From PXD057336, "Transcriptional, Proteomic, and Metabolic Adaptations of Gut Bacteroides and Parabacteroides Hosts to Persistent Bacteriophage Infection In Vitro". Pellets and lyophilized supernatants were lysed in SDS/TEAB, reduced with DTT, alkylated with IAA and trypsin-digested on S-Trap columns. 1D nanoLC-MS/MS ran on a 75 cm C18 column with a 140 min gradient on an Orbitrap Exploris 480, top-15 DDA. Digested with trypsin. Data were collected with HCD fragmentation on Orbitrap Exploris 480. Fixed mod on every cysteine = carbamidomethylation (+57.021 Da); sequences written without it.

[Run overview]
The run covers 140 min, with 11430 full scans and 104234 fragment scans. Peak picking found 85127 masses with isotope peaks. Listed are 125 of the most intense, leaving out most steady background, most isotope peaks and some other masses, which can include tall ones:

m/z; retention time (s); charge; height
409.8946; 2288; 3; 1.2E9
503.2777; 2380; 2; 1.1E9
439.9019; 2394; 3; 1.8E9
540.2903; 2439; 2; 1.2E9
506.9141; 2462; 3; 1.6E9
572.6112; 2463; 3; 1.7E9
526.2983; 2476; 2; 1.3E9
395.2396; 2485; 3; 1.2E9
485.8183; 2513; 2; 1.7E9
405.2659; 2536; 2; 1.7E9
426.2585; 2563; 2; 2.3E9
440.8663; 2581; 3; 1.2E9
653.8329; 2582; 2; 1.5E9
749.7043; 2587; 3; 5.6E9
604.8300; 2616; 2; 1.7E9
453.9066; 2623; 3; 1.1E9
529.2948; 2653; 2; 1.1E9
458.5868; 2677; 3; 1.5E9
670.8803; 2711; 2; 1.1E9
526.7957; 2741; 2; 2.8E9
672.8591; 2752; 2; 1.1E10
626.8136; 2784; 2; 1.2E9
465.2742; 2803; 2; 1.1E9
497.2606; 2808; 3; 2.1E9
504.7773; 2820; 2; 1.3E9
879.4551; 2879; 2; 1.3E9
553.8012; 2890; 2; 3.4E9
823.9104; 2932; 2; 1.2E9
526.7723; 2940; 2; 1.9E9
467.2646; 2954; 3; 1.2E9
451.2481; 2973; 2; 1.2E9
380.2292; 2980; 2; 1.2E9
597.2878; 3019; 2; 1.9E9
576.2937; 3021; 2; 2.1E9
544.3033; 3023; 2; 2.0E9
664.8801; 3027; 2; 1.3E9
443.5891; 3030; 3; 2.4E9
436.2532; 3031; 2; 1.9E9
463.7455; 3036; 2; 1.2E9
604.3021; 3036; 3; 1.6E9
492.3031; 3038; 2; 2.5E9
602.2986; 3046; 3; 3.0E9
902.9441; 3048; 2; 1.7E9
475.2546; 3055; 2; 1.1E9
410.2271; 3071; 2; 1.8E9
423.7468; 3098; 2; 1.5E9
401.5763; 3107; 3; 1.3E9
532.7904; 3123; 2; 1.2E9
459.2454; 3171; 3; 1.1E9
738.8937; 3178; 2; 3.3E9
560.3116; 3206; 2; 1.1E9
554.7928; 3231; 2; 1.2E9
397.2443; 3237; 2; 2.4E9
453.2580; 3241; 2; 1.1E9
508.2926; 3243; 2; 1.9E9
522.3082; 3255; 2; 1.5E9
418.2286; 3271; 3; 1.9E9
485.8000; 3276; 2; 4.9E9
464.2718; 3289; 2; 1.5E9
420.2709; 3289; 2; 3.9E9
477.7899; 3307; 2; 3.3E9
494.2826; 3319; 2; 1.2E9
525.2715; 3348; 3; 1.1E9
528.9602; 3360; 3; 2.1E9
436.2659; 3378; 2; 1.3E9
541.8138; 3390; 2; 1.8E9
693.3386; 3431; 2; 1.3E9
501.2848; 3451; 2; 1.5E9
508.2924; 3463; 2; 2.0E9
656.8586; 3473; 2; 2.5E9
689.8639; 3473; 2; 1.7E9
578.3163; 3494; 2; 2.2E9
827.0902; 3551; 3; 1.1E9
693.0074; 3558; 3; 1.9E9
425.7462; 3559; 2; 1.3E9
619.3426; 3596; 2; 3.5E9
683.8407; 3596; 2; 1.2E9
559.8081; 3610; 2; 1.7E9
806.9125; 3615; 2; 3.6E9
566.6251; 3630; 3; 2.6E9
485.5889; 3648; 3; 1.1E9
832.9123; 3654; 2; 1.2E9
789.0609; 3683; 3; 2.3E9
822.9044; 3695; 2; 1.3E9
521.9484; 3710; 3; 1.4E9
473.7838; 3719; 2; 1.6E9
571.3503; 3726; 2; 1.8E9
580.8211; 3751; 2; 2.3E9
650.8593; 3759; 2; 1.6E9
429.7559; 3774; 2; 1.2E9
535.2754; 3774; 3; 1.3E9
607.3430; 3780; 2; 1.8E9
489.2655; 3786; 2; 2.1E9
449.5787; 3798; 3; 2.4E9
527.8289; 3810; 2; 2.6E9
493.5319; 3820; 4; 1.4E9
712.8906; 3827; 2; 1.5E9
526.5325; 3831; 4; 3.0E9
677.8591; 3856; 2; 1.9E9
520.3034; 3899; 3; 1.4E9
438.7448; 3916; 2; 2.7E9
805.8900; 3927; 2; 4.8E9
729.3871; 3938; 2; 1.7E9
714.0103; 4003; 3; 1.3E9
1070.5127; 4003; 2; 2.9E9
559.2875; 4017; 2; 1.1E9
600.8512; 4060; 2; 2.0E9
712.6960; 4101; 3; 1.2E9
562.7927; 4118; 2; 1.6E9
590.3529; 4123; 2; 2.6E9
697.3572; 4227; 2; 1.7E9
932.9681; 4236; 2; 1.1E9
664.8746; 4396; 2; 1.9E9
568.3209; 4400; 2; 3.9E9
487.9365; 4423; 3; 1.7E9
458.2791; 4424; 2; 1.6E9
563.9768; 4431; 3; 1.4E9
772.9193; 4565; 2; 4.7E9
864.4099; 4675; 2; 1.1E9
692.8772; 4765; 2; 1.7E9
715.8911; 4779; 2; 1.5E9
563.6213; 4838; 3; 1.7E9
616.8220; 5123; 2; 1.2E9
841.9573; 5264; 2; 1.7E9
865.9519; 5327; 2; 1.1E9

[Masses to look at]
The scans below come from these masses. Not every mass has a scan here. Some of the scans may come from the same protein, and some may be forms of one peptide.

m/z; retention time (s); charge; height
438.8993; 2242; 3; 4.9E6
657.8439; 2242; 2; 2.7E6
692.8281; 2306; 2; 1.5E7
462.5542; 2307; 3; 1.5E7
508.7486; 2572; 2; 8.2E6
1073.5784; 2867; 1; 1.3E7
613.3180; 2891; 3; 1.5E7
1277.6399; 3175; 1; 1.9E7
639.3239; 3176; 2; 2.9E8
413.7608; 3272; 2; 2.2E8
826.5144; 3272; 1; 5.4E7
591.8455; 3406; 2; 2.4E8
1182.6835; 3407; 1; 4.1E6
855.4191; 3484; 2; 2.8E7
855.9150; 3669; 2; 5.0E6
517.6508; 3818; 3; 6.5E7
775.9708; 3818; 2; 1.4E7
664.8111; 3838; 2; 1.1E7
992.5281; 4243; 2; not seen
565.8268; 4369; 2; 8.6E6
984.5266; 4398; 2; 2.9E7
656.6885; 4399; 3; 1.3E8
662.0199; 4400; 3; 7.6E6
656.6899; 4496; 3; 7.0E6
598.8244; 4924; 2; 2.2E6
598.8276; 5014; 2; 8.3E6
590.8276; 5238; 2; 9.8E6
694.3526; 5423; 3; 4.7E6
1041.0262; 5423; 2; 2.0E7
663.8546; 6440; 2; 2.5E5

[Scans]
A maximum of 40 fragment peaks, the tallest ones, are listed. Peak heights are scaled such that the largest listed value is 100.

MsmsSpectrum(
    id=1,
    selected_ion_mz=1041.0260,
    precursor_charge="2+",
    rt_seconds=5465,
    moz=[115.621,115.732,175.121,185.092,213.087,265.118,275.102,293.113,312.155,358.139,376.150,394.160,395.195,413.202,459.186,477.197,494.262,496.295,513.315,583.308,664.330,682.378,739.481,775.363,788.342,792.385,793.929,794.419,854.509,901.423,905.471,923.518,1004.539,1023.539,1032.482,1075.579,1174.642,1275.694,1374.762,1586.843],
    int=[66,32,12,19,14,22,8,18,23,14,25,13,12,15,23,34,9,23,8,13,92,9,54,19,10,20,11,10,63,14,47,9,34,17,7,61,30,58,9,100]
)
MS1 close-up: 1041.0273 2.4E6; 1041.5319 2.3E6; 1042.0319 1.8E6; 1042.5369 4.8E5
Putative peptide: EYTTPDVTVAVLQPADYAK (confidence 99%)
Source protein: DUF5017 domain-containing protein (DWZ32_12155, A0AB37MBX6, Bacteroides intestinalis)
Annotation: 185.092 is internal PD-CO, 213.087 is internal PD, 265.118 is a2, 275.102 is b2-H2O, 293.113 is b2, 312.155 is internal PDV, 376.150 is b3-H2O, 394.160 is b3, 413.202 is internal TPDV, 477.197 is b4-H2O, 494.262 is y9-NH3 2+, 583.308 is internal PDVTVA, 664.330 is y6, 775.363 is y7-NH3, 788.342 is b7-H2O, 792.385 is y7, 793.929 is y15 2+, 905.471 is y8, 1004.539 is y9, 1075.579 is y10, 1174.642 is y11, 1275.694 is y12, 1374.762 is y13, 1586.843 is y15

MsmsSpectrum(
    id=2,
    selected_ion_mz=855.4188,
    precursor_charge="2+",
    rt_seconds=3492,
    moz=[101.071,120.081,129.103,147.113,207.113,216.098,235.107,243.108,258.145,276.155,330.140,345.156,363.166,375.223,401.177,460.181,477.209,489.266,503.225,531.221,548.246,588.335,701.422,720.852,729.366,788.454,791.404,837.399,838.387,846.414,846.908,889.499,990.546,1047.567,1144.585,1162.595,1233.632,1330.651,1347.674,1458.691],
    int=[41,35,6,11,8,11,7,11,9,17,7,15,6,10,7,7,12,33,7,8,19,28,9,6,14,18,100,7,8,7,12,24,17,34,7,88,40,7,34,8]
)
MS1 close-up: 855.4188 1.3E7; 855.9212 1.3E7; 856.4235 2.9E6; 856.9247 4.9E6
Putative peptide: FSQNADGTTSIVNVEK (confidence 99%)
Source protein: DUF5017 domain-containing protein (DWZ32_12155, A0AB37MBX6, Bacteroides intestinalis)
Annotation: 101.071 is imm Q, 120.081 is imm F, 129.103 is y1-H2O, 147.113 is y1, 207.113 is a2, 216.098 is internal SQ, 235.107 is b2, 243.108 is internal QN, 258.145 is y2-H2O, 276.155 is y2, 330.140 is internal SQN, 345.156 is b3-H2O, 363.166 is b3, 375.223 is y3, 401.177 is internal SQNA, 460.181 is b4-NH3, 477.209 is b4, 489.266 is y4, 531.221 is b5-NH3, 548.246 is b5, 588.335 is y5, 701.422 is y6, 729.366 is y14-H2O 2+, 788.454 is y7, 846.414 is p-H2O 2+, 846.908 is p-NH3 2+, 889.499 is y8, 990.546 is y9, 1047.567 is y10, 1144.585 is y11-H2O, 1162.595 is y11, 1233.632 is y12, 1330.651 is y13-NH3, 1347.674 is y13

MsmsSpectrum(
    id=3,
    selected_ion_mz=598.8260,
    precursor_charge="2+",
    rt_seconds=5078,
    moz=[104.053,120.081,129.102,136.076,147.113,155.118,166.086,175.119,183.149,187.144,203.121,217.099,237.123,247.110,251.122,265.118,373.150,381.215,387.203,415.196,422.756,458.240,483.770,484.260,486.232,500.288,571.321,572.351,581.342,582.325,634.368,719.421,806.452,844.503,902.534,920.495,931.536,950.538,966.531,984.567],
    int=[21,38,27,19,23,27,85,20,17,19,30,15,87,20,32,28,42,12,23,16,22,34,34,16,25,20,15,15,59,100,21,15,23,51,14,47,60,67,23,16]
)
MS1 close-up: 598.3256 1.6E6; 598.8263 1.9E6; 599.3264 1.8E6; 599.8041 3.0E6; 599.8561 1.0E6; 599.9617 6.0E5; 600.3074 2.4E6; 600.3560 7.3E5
Putative peptide: VMPTTM[Oxidation]LFIK (confidence 35%); VM[Oxidation]PTTMLFIK (confidence 20%); TYSPLNVVFR selected as M+1 (confidence 15%)
Source protein: DUF5017 domain-containing protein (DWZ32_12155, A0AB37MBX6, Bacteroides intestinalis), if the peptide is right
Annotation, assuming the first: 104.053 is imm M, 120.081 is imm F, 129.102 is y1-H2O, 147.113 is y1, 203.121 is a2, 483.770 is y8 2+, 902.534 is y8-CH4SO, 966.531 is y8
Likely co-fragmented peptide: MFNSFGNILR (2+), giving 175.119 is y1, 572.351 is y5, 719.421 is y6, 806.452 is y7, 920.495 is y8

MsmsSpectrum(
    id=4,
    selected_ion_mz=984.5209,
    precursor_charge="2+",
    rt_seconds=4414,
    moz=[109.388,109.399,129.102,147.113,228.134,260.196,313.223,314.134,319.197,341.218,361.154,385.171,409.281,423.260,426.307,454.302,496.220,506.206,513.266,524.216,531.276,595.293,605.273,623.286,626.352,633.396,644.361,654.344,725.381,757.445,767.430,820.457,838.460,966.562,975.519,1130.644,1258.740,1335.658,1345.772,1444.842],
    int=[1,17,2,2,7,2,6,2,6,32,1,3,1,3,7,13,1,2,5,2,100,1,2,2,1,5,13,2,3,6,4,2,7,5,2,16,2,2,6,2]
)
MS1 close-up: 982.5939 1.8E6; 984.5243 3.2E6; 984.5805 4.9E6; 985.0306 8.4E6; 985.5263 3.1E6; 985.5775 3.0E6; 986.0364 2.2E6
Putative peptide: MGATYVSKPGETLPIYLK (confidence 90%)
Source protein: DUF5017 domain-containing protein (DWZ32_12155, A0AB37MBX6, Bacteroides intestinalis)
Annotation: 129.102 is y1-H2O, 147.113 is y1, 260.196 is y2, 361.154 is b4, 423.260 is y3, 496.220 is a5, 506.206 is b5-H2O, 524.216 is b5, 595.293 is a6, 605.273 is b6-H2O, 623.286 is b6, 633.396 is y5, 975.519 is p-H2O 2+, 1130.644 is y10, 1258.740 is y11, 1335.658 is b13, 1345.772 is y12, 1444.842 is y13

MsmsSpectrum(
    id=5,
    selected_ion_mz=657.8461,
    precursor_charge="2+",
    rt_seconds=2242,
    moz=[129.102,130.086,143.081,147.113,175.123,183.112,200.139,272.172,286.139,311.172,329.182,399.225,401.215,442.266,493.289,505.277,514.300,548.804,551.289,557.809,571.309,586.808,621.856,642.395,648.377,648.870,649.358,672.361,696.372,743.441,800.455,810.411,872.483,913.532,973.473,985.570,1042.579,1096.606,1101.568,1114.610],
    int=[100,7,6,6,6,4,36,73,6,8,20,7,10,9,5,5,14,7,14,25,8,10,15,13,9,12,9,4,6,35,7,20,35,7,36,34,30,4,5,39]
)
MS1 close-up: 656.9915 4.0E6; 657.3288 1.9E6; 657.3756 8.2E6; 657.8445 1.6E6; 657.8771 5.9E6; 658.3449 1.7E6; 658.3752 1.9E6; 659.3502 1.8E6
Putative peptide: AAAKYNTSAVYR (confidence 90%)
Source protein: DUF5017 domain-containing protein (DWZ32_12155, A0AB37MBX6, Bacteroides intestinalis)
Annotation: 143.081 is b2, 505.277 is b5, 551.289 is y9 2+, 586.808 is y10 2+, 696.372 is y6, 810.411 is y7, 973.473 is y8, 1101.568 is y9
Likely co-fragmented peptide: AKELETKIEPR (2+), giving 200.139 is b2, 272.172 is y2, 329.182 is b3, 401.215 is y3, 442.266 is b4, 514.300 is y4, 571.309 is b5, 642.395 is y5, 672.361 is b6, 743.441 is y6, 800.455 is b7, 872.483 is y7, 913.532 is b8, 985.570 is y8, 1042.579 is b9, 1114.610 is y9

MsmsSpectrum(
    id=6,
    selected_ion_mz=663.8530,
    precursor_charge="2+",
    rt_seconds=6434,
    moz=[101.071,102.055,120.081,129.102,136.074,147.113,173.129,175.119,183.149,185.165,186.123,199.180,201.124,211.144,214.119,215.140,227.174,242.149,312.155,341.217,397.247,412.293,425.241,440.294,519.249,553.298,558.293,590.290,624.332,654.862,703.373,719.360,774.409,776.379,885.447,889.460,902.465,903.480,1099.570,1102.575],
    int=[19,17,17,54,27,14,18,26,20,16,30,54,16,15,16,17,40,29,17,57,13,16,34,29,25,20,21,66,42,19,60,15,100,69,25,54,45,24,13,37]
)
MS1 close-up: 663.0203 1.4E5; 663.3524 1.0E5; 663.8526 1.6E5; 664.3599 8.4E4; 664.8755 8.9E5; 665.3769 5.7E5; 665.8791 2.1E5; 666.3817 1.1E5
Putative peptide: [Gln->pyro-Glu]-QSILQALAEQSR (confidence 98%)
Source protein: RNA polymerase sigma factor RpoD family protein (DW712_18165, A0A139LR06, Bacteroides intestinalis)
Annotation: 101.071 is imm Q, 102.055 is imm E, 175.119 is y1, 312.155 is b3, 397.247 is a4, 425.241 is b4, 519.249 is y4, 553.298 is b5, 590.290 is y5, 624.332 is b6, 703.373 is y6, 774.409 is y7, 885.447 is y8-NH3, 902.465 is y8

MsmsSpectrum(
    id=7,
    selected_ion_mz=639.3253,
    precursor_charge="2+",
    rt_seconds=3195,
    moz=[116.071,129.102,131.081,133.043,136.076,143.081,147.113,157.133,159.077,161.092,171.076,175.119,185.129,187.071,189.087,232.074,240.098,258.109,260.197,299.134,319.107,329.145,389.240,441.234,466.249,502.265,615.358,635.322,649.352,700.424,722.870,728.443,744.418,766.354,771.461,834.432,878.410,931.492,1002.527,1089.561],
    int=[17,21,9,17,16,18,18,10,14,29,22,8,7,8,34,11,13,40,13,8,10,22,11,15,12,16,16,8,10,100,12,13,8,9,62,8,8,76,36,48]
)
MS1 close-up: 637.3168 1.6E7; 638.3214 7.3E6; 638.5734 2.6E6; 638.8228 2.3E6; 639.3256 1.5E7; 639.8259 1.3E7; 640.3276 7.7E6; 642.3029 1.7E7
Putative peptide: STSACAPTIEIK (confidence 99%)
Source protein: DUF5017 domain-containing protein (DWZ32_12155, A0AB37MBX6, Bacteroides intestinalis)
Annotation: 129.102 is y1-H2O, 131.081 is internal SA-CO, 133.043 is imm C(cam), 147.113 is y1, 159.077 is internal SA, 161.092 is a2, 171.076 is b2-H2O, 189.087 is b2, 232.074 is internal AC, 258.109 is b3-H2O, 260.197 is y2, 319.107 is internal SAC, 329.145 is b4-H2O, 389.240 is y3, 441.234 is internal PTIE, 466.249 is y8 2+, 700.424 is y6, 771.461 is y7, 931.492 is y8, 1002.527 is y9, 1089.561 is y10

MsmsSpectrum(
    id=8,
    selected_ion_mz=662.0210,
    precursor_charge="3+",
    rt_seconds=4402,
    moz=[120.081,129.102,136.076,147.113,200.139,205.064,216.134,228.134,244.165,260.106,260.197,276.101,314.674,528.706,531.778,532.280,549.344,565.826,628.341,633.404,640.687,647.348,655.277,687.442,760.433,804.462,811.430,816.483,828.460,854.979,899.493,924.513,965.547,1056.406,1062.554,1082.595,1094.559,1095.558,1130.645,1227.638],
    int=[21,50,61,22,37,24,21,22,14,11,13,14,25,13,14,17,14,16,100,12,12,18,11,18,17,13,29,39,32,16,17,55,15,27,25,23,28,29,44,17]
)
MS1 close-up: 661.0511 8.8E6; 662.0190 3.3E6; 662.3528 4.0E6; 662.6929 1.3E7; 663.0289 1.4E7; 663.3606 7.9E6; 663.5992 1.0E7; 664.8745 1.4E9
Relative to scan 4, the neutral mass is about 16.01 Da heavier. Shared peaks include scan 4's y1, y2 and y10.
Putative peptide: M[Oxidation]GATYVSKPGETLPIYLK (confidence 90%)
Source protein: DUF5017 domain-containing protein (DWZ32_12155, A0AB37MBX6, Bacteroides intestinalis)
Annotation: 129.102 is y1-H2O, 136.076 is imm Y, 147.113 is y1, 205.064 is b2, 260.197 is y2, 276.101 is b3, 565.826 is y10 2+, 640.687 is p-CH4SO 3+, 804.462 is y14 2+, 854.979 is y15 2+, 1130.645 is y10
Likely co-fragmented peptide: KLSPENAAIYASLPEGVAR (3+), giving 628.341 is y6, 811.430 is b8, 828.460 is y8, 899.493 is y9, 924.513 is b9, 1062.554 is y10

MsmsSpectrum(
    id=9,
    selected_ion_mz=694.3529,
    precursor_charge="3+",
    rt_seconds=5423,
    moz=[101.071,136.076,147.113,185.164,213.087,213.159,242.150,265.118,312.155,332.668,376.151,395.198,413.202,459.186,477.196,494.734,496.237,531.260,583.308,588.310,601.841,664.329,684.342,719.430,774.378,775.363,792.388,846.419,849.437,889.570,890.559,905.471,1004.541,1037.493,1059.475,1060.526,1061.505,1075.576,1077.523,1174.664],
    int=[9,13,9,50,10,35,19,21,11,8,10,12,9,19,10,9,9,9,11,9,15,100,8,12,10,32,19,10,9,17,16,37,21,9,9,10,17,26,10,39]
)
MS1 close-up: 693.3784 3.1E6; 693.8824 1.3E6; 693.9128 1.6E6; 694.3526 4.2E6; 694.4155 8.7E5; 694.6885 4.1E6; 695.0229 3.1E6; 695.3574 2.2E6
Same neutral mass as scan 1, at another charge. Shared peaks include scan 1's y6, y7, y8, y9 and y10.
Putative peptide: EYTTPDVTVAVLQPADYAK (confidence 90%)
Source protein: DUF5017 domain-containing protein (DWZ32_12155, A0AB37MBX6, Bacteroides intestinalis)
Annotation: 101.071 is imm Q, 136.076 is imm Y, 147.113 is y1, 185.164 is internal VL-CO, 213.087 is internal PD, 213.159 is internal VL, 242.150 is internal LQ, 265.118 is a2, 312.155 is internal PDV, 332.668 is y6 2+, 376.151 is b3-H2O, 413.202 is internal TPDV, 477.196 is b4-H2O, 496.237 is y4, 583.308 is internal PDVTVA, 664.329 is y6, 774.378 is y7-H2O, 775.363 is y7-NH3, 792.388 is y7, 905.471 is y8, 1004.541 is y9, 1075.576 is y10

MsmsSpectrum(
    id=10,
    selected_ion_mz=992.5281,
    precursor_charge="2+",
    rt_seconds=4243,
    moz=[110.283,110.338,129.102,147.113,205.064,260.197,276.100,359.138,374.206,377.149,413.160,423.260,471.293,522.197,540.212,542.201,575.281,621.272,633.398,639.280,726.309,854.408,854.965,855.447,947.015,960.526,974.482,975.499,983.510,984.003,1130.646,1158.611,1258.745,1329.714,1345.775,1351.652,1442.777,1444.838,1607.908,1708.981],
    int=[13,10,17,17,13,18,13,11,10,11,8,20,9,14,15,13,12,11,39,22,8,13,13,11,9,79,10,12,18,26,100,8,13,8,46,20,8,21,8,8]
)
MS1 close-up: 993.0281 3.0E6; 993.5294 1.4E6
Same neutral mass as scan 8, in a different charge state, but 3 min earlier. Recurring here: that scan's b2, b3, y1, y2 and y10.
Putative peptide: M[Oxidation]GATYVSKPGETLPIYLK (confidence 99%)
Source protein: DUF5017 domain-containing protein (DWZ32_12155, A0AB37MBX6, Bacteroides intestinalis)
Annotation: 129.102 is y1-H2O, 147.113 is y1, 205.064 is b2, 260.197 is y2, 276.100 is b3, 359.138 is b4-H2O, 374.206 is internal PIY, 377.149 is b4, 423.260 is y3, 522.197 is b5-H2O, 540.212 is b5, 575.281 is b6-CH4SO, 621.272 is b6-H2O, 633.398 is y5, 639.280 is b6, 726.309 is b7, 854.408 is b8, 960.526 is p-CH4SO 2+, 1130.646 is y10, 1258.745 is y11, 1345.775 is y12, 1351.652 is b13, 1444.838 is y13, 1607.908 is y14

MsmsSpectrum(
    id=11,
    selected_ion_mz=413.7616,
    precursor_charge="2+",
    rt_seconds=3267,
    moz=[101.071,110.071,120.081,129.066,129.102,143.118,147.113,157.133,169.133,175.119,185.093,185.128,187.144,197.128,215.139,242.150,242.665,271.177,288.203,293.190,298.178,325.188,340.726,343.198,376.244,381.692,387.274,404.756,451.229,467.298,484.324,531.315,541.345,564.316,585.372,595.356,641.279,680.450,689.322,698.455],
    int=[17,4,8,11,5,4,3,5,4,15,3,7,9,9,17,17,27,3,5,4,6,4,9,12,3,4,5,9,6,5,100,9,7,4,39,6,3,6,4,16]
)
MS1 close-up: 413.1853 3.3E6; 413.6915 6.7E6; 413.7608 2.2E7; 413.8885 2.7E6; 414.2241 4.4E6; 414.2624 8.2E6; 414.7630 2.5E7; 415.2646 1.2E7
Putative peptide: GALTPVLR (confidence 99%)
Source protein: DUF5017 domain-containing protein (DWZ32_12155, A0AB37MBX6, Bacteroides intestinalis)
Annotation: 101.071 is a2, 129.066 is b2, 157.133 is internal AL-CO, 169.133 is internal PV-CO, 175.119 is y1, 185.128 is internal AL, 187.144 is internal LT-CO, 197.128 is internal PV, 215.139 is internal LT, 242.150 is b3, 242.665 is y4 2+, 271.177 is y2-NH3, 288.203 is y2, 293.190 is y5 2+, 298.178 is internal TPV, 325.188 is b4-H2O, 340.726 is y6-H2O 2+, 343.198 is b4, 376.244 is y7-H2O 2+, 387.274 is y3, 404.756 is p-H2O 2+, 467.298 is y4-NH3, 484.324 is y4, 585.372 is y5, 680.450 is y6-H2O, 698.455 is y6

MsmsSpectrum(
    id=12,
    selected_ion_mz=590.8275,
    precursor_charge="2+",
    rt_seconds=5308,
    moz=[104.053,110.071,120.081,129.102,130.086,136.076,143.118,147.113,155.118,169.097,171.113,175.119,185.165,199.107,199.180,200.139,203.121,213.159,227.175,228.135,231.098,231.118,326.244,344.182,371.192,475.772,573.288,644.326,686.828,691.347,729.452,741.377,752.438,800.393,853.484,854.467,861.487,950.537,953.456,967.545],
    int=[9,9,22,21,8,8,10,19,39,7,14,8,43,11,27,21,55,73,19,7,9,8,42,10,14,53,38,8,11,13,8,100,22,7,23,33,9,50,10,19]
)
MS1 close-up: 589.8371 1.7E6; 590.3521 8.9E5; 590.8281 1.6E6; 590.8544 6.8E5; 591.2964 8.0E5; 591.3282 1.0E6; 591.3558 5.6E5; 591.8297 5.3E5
Putative peptide: VMPTTMLFIK (confidence 90%)
Source protein: DUF5017 domain-containing protein (DWZ32_12155, A0AB37MBX6, Bacteroides intestinalis)
Annotation: 104.053 is imm M, 120.081 is imm F, 129.102 is y1-H2O, 130.086 is y1-NH3, 147.113 is y1, 203.121 is a2, 231.118 is b2, 475.772 is y8 2+, 691.347 is internal PTTMLF, 752.438 is y6, 853.484 is y7, 950.537 is y8
Likely co-fragmented peptide: VLILPAPAEEK (2+), giving 213.159 is b2, 326.244 is b3, 573.288 is y5, 644.326 is y6, 741.377 is y7, 854.467 is y8, 967.545 is y9

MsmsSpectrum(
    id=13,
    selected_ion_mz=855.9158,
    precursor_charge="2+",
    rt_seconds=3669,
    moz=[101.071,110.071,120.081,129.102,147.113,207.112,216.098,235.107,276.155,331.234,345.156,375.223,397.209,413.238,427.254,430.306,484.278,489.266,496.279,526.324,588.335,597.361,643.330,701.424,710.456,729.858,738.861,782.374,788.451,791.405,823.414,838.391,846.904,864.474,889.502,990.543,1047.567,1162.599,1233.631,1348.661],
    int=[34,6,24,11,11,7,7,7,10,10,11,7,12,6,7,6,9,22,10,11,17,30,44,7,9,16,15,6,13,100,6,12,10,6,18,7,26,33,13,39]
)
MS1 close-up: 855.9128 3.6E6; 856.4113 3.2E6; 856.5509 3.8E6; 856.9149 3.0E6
Relative to scan 2, the neutral mass is about 0.99 Da heavier. Shared peaks include scan 2's y5, y6, y7, y8, y9, y10, y11 and y12. Moved by the same mass: that scan's y13 to 1348.661.
Putative peptide: FSQN[Deamidated]ADGTTSIVNVEK (confidence 99%)
Source protein: DUF5017 domain-containing protein (DWZ32_12155, A0AB37MBX6, Bacteroides intestinalis)
Annotation: 101.071 is imm Q, 120.081 is imm F, 129.102 is y1-H2O, 147.113 is y1, 207.112 is a2, 216.098 is internal SQ, 235.107 is b2, 276.155 is y2, 345.156 is b3-H2O, 375.223 is y3, 489.266 is y4, 588.335 is y5, 701.424 is y6, 729.858 is y14-H2O 2+, 738.861 is y14 2+, 782.374 is y15 2+, 788.451 is y7, 846.904 is p-H2O 2+, 889.502 is y8, 990.543 is y9, 1047.567 is y10, 1162.599 is y11, 1233.631 is y12, 1348.661 is y13

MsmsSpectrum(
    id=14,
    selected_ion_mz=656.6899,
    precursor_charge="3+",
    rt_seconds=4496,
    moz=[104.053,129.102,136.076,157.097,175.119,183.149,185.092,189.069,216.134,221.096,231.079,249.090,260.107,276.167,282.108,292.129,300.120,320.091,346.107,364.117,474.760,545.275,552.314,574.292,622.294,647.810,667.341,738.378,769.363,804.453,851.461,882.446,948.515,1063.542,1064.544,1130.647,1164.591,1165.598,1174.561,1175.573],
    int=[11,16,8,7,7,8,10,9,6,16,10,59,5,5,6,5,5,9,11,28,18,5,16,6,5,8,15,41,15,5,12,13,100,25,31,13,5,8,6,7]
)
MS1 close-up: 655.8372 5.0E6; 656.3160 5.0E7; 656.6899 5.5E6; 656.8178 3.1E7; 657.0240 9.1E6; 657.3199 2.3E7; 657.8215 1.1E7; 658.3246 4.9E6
Compared with scan 8, this peptide measures about 15.99 Da lighter. Recurring here: scan 8's y10 and y14 2+. Shifted by that mass: that scan's b2 to 189.069, b3 to 260.107.
Putative peptide: MGATYVSKPGETLPIYLK (confidence 60%)
Source protein: DUF5017 domain-containing protein (DWZ32_12155, A0AB37MBX6, Bacteroides intestinalis), if the peptide is right
Annotation: 104.053 is imm M, 129.102 is y1-H2O, 136.076 is imm Y, 189.069 is b2, 260.107 is b3, 804.453 is y14 2+, 1130.647 is y10
Likely co-fragmented peptide: M[Oxidation]TDPIADYLTR (2+), giving 175.119 is y1, 249.090 is b2, 276.167 is y2, 364.117 is b3, 552.314 is y4, 667.341 is y5, 738.378 is y6, 851.461 is y7, 948.515 is y8, 1063.542 is y9, 1164.591 is y10

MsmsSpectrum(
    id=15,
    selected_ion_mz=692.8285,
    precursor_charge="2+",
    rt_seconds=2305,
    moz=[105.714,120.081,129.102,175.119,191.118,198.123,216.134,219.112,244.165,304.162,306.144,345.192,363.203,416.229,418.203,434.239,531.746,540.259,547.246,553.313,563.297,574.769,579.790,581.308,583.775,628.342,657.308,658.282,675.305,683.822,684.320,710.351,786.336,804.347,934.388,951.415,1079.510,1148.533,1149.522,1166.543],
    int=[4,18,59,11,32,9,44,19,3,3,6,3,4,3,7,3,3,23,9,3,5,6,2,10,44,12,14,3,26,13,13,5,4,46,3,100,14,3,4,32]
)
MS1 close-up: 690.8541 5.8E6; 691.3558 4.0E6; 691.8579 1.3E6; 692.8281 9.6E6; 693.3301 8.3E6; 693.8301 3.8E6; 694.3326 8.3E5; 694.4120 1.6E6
Putative peptide: AFSKFEQENER (confidence 99%)
Source protein: RNA polymerase sigma factor RpoD family protein (DW712_18165, A0A139LR06, Bacteroides intestinalis)
Annotation: 120.081 is imm F, 175.119 is y1, 191.118 is a2, 198.123 is internal SK-H2O, 216.134 is internal SK, 219.112 is b2, 304.162 is y2, 306.144 is b3, 345.192 is internal FSK-H2O, 363.203 is internal FSK, 416.229 is b4-H2O, 418.203 is y3, 434.239 is b4, 531.746 is y8-NH3 2+, 540.259 is y8 2+, 547.246 is y4, 553.313 is a5, 563.297 is b5-H2O, 574.769 is y9-H2O 2+, 581.308 is b5, 583.775 is y9 2+, 657.308 is y10 2+, 658.282 is y5-NH3, 675.305 is y5, 683.822 is p-H2O 2+, 684.320 is p-NH3 2+, 710.351 is b6, 786.336 is y6-H2O, 804.347 is y6, 934.388 is y7-NH3, 951.415 is y7, 1079.510 is y8, 1148.533 is y9-H2O, 1149.522 is y9-NH3, 1166.543 is y9

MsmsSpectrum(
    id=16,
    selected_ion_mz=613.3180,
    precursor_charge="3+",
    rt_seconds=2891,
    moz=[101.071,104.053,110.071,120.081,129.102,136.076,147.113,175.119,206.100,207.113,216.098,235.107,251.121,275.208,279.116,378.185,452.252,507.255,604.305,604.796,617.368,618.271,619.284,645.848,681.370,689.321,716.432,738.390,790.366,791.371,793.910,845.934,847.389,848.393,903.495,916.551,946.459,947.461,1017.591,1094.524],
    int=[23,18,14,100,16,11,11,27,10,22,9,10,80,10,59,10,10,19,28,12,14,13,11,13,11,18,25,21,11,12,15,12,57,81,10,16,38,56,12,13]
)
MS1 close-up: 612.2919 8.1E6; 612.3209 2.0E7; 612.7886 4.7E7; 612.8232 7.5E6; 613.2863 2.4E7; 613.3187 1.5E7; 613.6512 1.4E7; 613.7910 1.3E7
Compared with scan 2, this peptide measures about 128.11 Da heavier. Recurring here: scan 2's b2 and y1. Shifted by that mass: scan 2's y4 to 617.368 (y5 here), y5 to 716.432 (y6 here), y7 to 916.551 (y8 here), y8 to 1017.591 (y9 here).
Putative peptide: FSQNADGTTSIVNVEKK (confidence 90%)
Source protein: DUF5017 domain-containing protein (DWZ32_12155, A0AB37MBX6, Bacteroides intestinalis)
Annotation: 101.071 is imm Q, 120.081 is imm F, 129.102 is y1-H2O, 147.113 is y1, 207.113 is a2, 235.107 is b2, 275.208 is y2, 617.368 is y5, 645.848 is y12 2+, 681.370 is y13 2+, 716.432 is y6, 738.390 is y14 2+, 793.910 is y15-NH3 2+, 845.934 is y16 2+, 916.551 is y8, 1017.591 is y9
Likely co-fragmented peptide: MFVGTAAQEDR (2+), giving 175.119 is y1, 279.116 is b2, 378.185 is b3, 689.321 is y6, 790.366 is y7, 847.389 is y8, 946.459 is y9

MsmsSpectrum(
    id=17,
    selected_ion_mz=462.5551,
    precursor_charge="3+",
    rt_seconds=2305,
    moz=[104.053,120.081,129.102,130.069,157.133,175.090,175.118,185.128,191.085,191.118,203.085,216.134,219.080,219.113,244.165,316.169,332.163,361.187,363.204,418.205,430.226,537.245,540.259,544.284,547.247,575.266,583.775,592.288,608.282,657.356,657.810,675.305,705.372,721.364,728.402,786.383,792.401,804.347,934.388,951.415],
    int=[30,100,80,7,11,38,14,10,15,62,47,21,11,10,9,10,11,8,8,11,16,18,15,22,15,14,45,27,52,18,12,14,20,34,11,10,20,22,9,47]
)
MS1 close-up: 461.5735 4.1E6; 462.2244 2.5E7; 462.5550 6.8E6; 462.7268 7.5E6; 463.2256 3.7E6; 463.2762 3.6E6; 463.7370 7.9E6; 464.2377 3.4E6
Putative peptide: AFSKFEQENER selected as M+1 (confidence 99%)
Source protein: RNA polymerase sigma factor RpoD family protein (DW712_18165, A0A139LR06, Bacteroides intestinalis)
Annotation: 120.081 is imm F, 175.118 is y1, 191.118 is a2, 219.113 is b2, 363.204 is internal FSK, 418.205 is y3, 540.259 is y8 2+, 547.247 is y4, 575.266 is y9-NH3 2+, 583.775 is y9 2+, 675.305 is y5, 804.347 is y6, 934.388 is y7-NH3, 951.415 is y7

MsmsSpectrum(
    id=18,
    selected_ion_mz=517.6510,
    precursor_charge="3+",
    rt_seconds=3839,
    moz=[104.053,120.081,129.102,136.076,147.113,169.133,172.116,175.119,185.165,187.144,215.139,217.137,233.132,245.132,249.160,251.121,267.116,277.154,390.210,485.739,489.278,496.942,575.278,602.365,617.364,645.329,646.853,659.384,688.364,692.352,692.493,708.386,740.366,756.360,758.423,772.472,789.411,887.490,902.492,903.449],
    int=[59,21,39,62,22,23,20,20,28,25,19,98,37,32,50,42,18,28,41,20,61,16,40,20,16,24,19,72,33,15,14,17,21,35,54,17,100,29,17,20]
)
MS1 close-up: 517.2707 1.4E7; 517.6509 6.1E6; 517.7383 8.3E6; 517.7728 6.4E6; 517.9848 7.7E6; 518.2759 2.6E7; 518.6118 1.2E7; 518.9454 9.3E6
Putative peptide: IVRLPLNQVGSLNK (confidence 60%)
Source protein: RNA polymerase sigma factor RpoD family protein (DW712_18165, A0A139LR06, Bacteroides intestinalis), if the peptide is right
Annotation: 129.102 is y1-H2O, 147.113 is y1, 185.165 is a2, 617.364 is y6, 692.493 is b6
Likely co-fragmented peptide: M[Oxidation]INYKDLGLVNTR (3+), giving 175.119 is y1, 390.210 is y3, 489.278 is y4, 602.365 is y5, 659.384 is y6, 772.472 is y7, 887.490 is y8

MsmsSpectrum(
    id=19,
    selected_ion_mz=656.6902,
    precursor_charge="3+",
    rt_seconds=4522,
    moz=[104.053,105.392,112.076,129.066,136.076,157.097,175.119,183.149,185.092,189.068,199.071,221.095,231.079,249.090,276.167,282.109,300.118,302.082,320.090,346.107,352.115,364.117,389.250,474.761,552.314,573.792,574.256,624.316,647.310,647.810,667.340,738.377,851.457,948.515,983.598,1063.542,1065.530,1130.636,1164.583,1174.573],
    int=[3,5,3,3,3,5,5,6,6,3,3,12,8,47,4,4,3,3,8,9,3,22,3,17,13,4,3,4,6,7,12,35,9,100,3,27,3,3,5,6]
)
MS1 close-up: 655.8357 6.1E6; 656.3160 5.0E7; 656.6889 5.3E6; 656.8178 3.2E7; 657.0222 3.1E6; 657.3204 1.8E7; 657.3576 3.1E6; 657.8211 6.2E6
Putative peptide: MGATYVSKPGETLPIYLK (confidence 60%)
Source protein: DUF5017 domain-containing protein (DWZ32_12155, A0AB37MBX6, Bacteroides intestinalis), if the peptide is right
Annotation: 104.053 is imm M, 136.076 is imm Y, 189.068 is b2, 1130.636 is y10
Likely co-fragmented peptide: M[Oxidation]TDPIADYLTR (2+), giving 175.119 is y1, 249.090 is b2, 276.167 is y2, 364.117 is b3, 389.250 is y3, 552.314 is y4, 574.256 is b5, 667.340 is y5, 738.377 is y6, 851.457 is y7, 948.515 is y8, 1063.542 is y9, 1164.583 is y10

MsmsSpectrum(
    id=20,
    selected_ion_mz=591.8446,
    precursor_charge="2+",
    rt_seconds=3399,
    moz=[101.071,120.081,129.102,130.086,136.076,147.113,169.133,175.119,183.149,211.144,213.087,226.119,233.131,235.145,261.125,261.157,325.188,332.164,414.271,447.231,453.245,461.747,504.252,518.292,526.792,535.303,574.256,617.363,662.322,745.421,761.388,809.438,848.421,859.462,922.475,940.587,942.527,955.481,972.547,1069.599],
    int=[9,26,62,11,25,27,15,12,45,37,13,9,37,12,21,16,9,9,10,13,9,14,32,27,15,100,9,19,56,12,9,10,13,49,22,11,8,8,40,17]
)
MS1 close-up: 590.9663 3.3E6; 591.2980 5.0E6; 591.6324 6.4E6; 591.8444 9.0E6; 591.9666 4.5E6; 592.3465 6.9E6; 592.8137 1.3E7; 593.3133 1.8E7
Putative peptide: LPLNQVGSLNK (confidence 99%)
Source protein: RNA polymerase sigma factor RpoD family protein (DW712_18165, A0A139LR06, Bacteroides intestinalis)
Annotation: 101.071 is imm Q, 129.102 is y1-H2O, 130.086 is y1-NH3, 147.113 is y1, 183.149 is a2, 211.144 is b2, 261.157 is y2, 325.188 is internal PLN, 453.245 is internal PLNQ, 518.292 is y5, 526.792 is y10-NH3 2+, 535.303 is y10 2+, 617.363 is y6, 745.421 is y7, 859.462 is y8, 972.547 is y9, 1069.599 is y10
Likely co-fragmented peptide: M[Oxidation]LAGKPYFSVASGGGTGR (3+), giving 175.119 is y1, 261.125 is b2, 332.164 is b3, 447.231 is y5, 504.252 is y6, 662.322 is y8, 761.388 is y9, 848.421 is y10

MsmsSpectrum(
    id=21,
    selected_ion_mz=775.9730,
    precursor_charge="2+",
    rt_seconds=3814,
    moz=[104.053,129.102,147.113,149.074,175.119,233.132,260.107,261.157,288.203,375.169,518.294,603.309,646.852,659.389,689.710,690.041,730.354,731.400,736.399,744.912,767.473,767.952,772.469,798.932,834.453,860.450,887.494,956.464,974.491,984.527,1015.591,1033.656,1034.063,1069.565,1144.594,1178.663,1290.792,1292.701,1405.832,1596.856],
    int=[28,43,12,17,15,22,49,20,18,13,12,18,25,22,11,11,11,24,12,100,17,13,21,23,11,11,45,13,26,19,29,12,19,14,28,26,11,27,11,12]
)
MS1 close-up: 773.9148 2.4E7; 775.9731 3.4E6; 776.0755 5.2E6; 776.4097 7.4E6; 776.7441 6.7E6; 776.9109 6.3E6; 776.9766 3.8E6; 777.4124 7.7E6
Against scan 20, this peptide measures about 368.26 Da heavier. The peaks in common include that scan's y1, y2 and y5.
Putative peptide: IVRLPLNQVGSLNK (confidence 60%)
Source protein: RNA polymerase sigma factor RpoD family protein (DW712_18165, A0A139LR06, Bacteroides intestinalis), if the peptide is right
Annotation: 129.102 is y1-H2O, 147.113 is y1, 261.157 is y2, 518.294 is y5, 1033.656 is b9, 1290.792 is b12
Likely co-fragmented peptide: MQVGDKAPEILGINEKGEEIR (3+), giving 175.119 is y1, 260.107 is b2, 288.203 is y2, 603.309 is y5, 730.354 is b7, 860.450 is y7, 974.491 is y8, 1144.594 is y10, 1596.856 is y14

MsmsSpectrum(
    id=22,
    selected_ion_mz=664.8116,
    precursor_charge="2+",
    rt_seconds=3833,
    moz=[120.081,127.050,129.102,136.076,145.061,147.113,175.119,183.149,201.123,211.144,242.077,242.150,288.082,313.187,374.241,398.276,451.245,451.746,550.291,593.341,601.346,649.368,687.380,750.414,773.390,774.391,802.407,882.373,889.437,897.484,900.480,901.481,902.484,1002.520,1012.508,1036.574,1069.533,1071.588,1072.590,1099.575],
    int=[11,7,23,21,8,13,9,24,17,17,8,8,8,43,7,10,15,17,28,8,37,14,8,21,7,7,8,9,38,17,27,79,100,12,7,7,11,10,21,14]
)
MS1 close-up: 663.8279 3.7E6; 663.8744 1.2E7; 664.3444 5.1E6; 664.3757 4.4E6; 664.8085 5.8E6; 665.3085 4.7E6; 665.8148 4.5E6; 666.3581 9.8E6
Putative peptide: GSDGDFTFQNIK (confidence 99%)
Source protein: DUF5017 domain-containing protein (DWZ32_12155, A0AB37MBX6, Bacteroides intestinalis)
Annotation: 120.081 is imm F, 127.050 is b2-H2O, 129.102 is y1-H2O, 145.061 is b2, 147.113 is y1, 242.077 is b3-H2O, 374.241 is y3, 649.368 is y5, 750.414 is y6, 897.484 is y7, 1012.508 is y8, 1069.533 is y9
Likely co-fragmented peptide: EVPLSDAEQAIR (2+), giving 175.119 is y1, 687.380 is y6, 802.407 is y7, 889.437 is y8, 1002.520 is y9, 1099.575 is y10

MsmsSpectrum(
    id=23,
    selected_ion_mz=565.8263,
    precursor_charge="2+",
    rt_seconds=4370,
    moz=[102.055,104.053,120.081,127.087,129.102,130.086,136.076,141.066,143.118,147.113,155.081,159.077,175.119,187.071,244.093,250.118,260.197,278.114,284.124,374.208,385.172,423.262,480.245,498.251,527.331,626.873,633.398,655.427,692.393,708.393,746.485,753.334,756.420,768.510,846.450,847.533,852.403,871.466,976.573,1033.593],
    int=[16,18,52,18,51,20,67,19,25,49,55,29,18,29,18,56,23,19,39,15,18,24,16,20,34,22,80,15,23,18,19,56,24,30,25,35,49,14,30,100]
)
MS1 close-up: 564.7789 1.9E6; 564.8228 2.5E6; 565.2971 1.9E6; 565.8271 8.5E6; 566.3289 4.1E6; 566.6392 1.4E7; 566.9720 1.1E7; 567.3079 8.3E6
Relative to scan 4, the neutral mass is about 837.39 Da lighter. Recurring here: scan 4's y1, y2, y3 and y5.
Putative peptide: PGETLPIYLK (confidence 99%)
Source protein: DUF5017 domain-containing protein (DWZ32_12155, A0AB37MBX6, Bacteroides intestinalis)
Annotation: 102.055 is imm E, 127.087 is a2, 129.102 is y1-H2O, 130.086 is y1-NH3, 136.076 is imm Y, 147.113 is y1, 155.081 is b2, 159.077 is internal GE-CO, 187.071 is internal GE, 260.197 is y2, 284.124 is b3, 374.208 is internal PIY, 385.172 is b4, 423.262 is y3, 480.245 is b5-H2O, 498.251 is b5, 633.398 is y5, 708.393 is b7, 746.485 is y6, 847.533 is y7, 976.573 is y8, 1033.593 is y9

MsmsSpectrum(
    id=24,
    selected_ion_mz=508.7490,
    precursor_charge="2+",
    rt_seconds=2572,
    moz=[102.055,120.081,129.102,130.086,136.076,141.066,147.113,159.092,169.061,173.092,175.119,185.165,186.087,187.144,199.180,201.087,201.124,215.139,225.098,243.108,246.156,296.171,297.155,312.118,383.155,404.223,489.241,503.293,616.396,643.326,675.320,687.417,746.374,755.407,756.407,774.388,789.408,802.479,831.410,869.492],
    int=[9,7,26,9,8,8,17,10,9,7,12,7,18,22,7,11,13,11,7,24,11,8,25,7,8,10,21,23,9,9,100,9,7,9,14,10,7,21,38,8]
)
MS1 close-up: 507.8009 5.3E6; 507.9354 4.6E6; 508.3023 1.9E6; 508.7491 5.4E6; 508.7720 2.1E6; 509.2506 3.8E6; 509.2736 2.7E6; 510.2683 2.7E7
Putative peptide: ANGVWNEAR (confidence 99%)
Source protein: DUF5017 domain-containing protein (DWZ32_12155, A0AB37MBX6, Bacteroides intestinalis)
Annotation: 102.055 is imm E, 159.092 is imm W, 169.061 is b2-NH3, 173.092 is internal EA-CO, 175.119 is y1, 186.087 is b2, 201.087 is internal EA, 225.098 is b3-H2O, 243.108 is b3, 246.156 is y2, 489.241 is y4, 675.320 is y5, 774.388 is y6, 831.410 is y7

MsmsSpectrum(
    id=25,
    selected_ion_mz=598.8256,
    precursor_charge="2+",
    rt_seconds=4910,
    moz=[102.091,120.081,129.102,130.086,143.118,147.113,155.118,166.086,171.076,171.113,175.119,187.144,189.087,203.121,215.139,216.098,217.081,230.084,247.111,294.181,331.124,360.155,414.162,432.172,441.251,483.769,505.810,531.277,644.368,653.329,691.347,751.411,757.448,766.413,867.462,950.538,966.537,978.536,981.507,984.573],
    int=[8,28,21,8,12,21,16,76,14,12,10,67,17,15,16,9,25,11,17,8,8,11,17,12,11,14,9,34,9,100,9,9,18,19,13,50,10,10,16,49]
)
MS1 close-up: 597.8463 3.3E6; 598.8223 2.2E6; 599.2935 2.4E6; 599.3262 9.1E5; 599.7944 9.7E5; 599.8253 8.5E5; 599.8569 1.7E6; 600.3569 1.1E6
Relative to scan 12, the neutral mass is about 16.00 Da heavier. Recurring here: that scan's y1 and y8. Shifted by that mass: that scan's b2 to 247.111.
Putative peptide: VM[Oxidation]PTTMLFIK (confidence 55%)
Source protein: DUF5017 domain-containing protein (DWZ32_12155, A0AB37MBX6, Bacteroides intestinalis), if the peptide is right
Annotation: 120.081 is imm F, 129.102 is y1-H2O, 130.086 is y1-NH3, 147.113 is y1, 247.111 is b2, 950.538 is y8
Likely co-fragmented peptide: TDNTIPDFFK (2+), giving 217.081 is b2, 294.181 is y2, 331.124 is b3, 432.172 is b4, 441.251 is y3, 653.329 is y5, 766.413 is y6, 867.462 is y7, 981.507 is y8

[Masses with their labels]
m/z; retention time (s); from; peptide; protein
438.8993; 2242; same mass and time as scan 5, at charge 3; AAAKYNTSAVYR; DUF5017 domain-containing protein (A0AB37MBX6)
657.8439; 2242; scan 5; AAAKYNTSAVYR; DUF5017 domain-containing protein (A0AB37MBX6)
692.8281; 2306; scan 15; AFSKFEQENER; RNA polymerase sigma factor RpoD family protein (A0A139LR06)
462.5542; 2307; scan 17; AFSKFEQENER selected as M+1; RNA polymerase sigma factor RpoD family protein (A0A139LR06)
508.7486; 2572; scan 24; ANGVWNEAR; DUF5017 domain-containing protein (A0AB37MBX6)
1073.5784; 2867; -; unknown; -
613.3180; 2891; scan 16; FSQNADGTTSIVNVEKK; DUF5017 domain-containing protein (A0AB37MBX6)
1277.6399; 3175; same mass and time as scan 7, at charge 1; STSACAPTIEIK; DUF5017 domain-containing protein (A0AB37MBX6)
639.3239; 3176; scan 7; STSACAPTIEIK; DUF5017 domain-containing protein (A0AB37MBX6)
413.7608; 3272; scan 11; GALTPVLR; DUF5017 domain-containing protein (A0AB37MBX6)
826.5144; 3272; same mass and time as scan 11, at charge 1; GALTPVLR; DUF5017 domain-containing protein (A0AB37MBX6)
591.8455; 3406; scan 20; LPLNQVGSLNK; RNA polymerase sigma factor RpoD family protein (A0A139LR06)
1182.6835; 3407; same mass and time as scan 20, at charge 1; LPLNQVGSLNK; RNA polymerase sigma factor RpoD family protein (A0A139LR06)
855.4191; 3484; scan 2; FSQNADGTTSIVNVEK; DUF5017 domain-containing protein (A0AB37MBX6)
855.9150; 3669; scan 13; FSQN[Deamidated]ADGTTSIVNVEK; DUF5017 domain-containing protein (A0AB37MBX6)
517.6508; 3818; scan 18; IVRLPLNQVGSLNK (uncertain); RNA polymerase sigma factor RpoD family protein (A0A139LR06), if the peptide is right
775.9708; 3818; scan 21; IVRLPLNQVGSLNK (uncertain); RNA polymerase sigma factor RpoD family protein (A0A139LR06), if the peptide is right
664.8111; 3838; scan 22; GSDGDFTFQNIK; DUF5017 domain-containing protein (A0AB37MBX6)
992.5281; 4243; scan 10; M[Oxidation]GATYVSKPGETLPIYLK; DUF5017 domain-containing protein (A0AB37MBX6)
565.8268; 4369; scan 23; PGETLPIYLK; DUF5017 domain-containing protein (A0AB37MBX6)
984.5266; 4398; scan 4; MGATYVSKPGETLPIYLK; DUF5017 domain-containing protein (A0AB37MBX6)
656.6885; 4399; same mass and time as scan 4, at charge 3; MGATYVSKPGETLPIYLK; DUF5017 domain-containing protein (A0AB37MBX6)
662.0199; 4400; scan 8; M[Oxidation]GATYVSKPGETLPIYLK; DUF5017 domain-containing protein (A0AB37MBX6)
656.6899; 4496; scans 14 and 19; MGATYVSKPGETLPIYLK (uncertain); DUF5017 domain-containing protein (A0AB37MBX6), if the peptide is right
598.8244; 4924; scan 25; VM[Oxidation]PTTMLFIK (uncertain); DUF5017 domain-containing protein (A0AB37MBX6), if the peptide is right
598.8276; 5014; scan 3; VMPTTM[Oxidation]LFIK (only a guess); DUF5017 domain-containing protein (A0AB37MBX6), if the peptide is right
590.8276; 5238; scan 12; VMPTTMLFIK; DUF5017 domain-containing protein (A0AB37MBX6)
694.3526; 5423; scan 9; EYTTPDVTVAVLQPADYAK; DUF5017 domain-containing protein (A0AB37MBX6)
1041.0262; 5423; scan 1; EYTTPDVTVAVLQPADYAK; DUF5017 domain-containing protein (A0AB37MBX6)
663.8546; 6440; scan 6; [Gln->pyro-Glu]-QSILQALAEQSR; RNA polymerase sigma factor RpoD family protein (A0A139LR06)

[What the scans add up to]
- Scans 1, 2, 4, 5, 7, 8, 9, 10, 11, 12, 13, 16, 22, 23 and 24: 11 peptides of DUF5017 domain-containing protein (DWZ32_12155, A0AB37MBX6, Bacteroides intestinalis). These scans cover residues 308-324, 356-367, 490-501, 540-551, 561-597, 639-657 and 718-725 of its 814 residues. Scans 3, 14, 19 and 25 may belong here too.
- Scans 6, 15, 17 and 20: 3 peptides of RNA polymerase sigma factor RpoD family protein (DW712_18165, A0A139LR06, Bacteroides intestinalis). These scans cover residues 112-123, 127-137 and 141-151 of its 286 residues. Scans 18 and 21 may belong here too.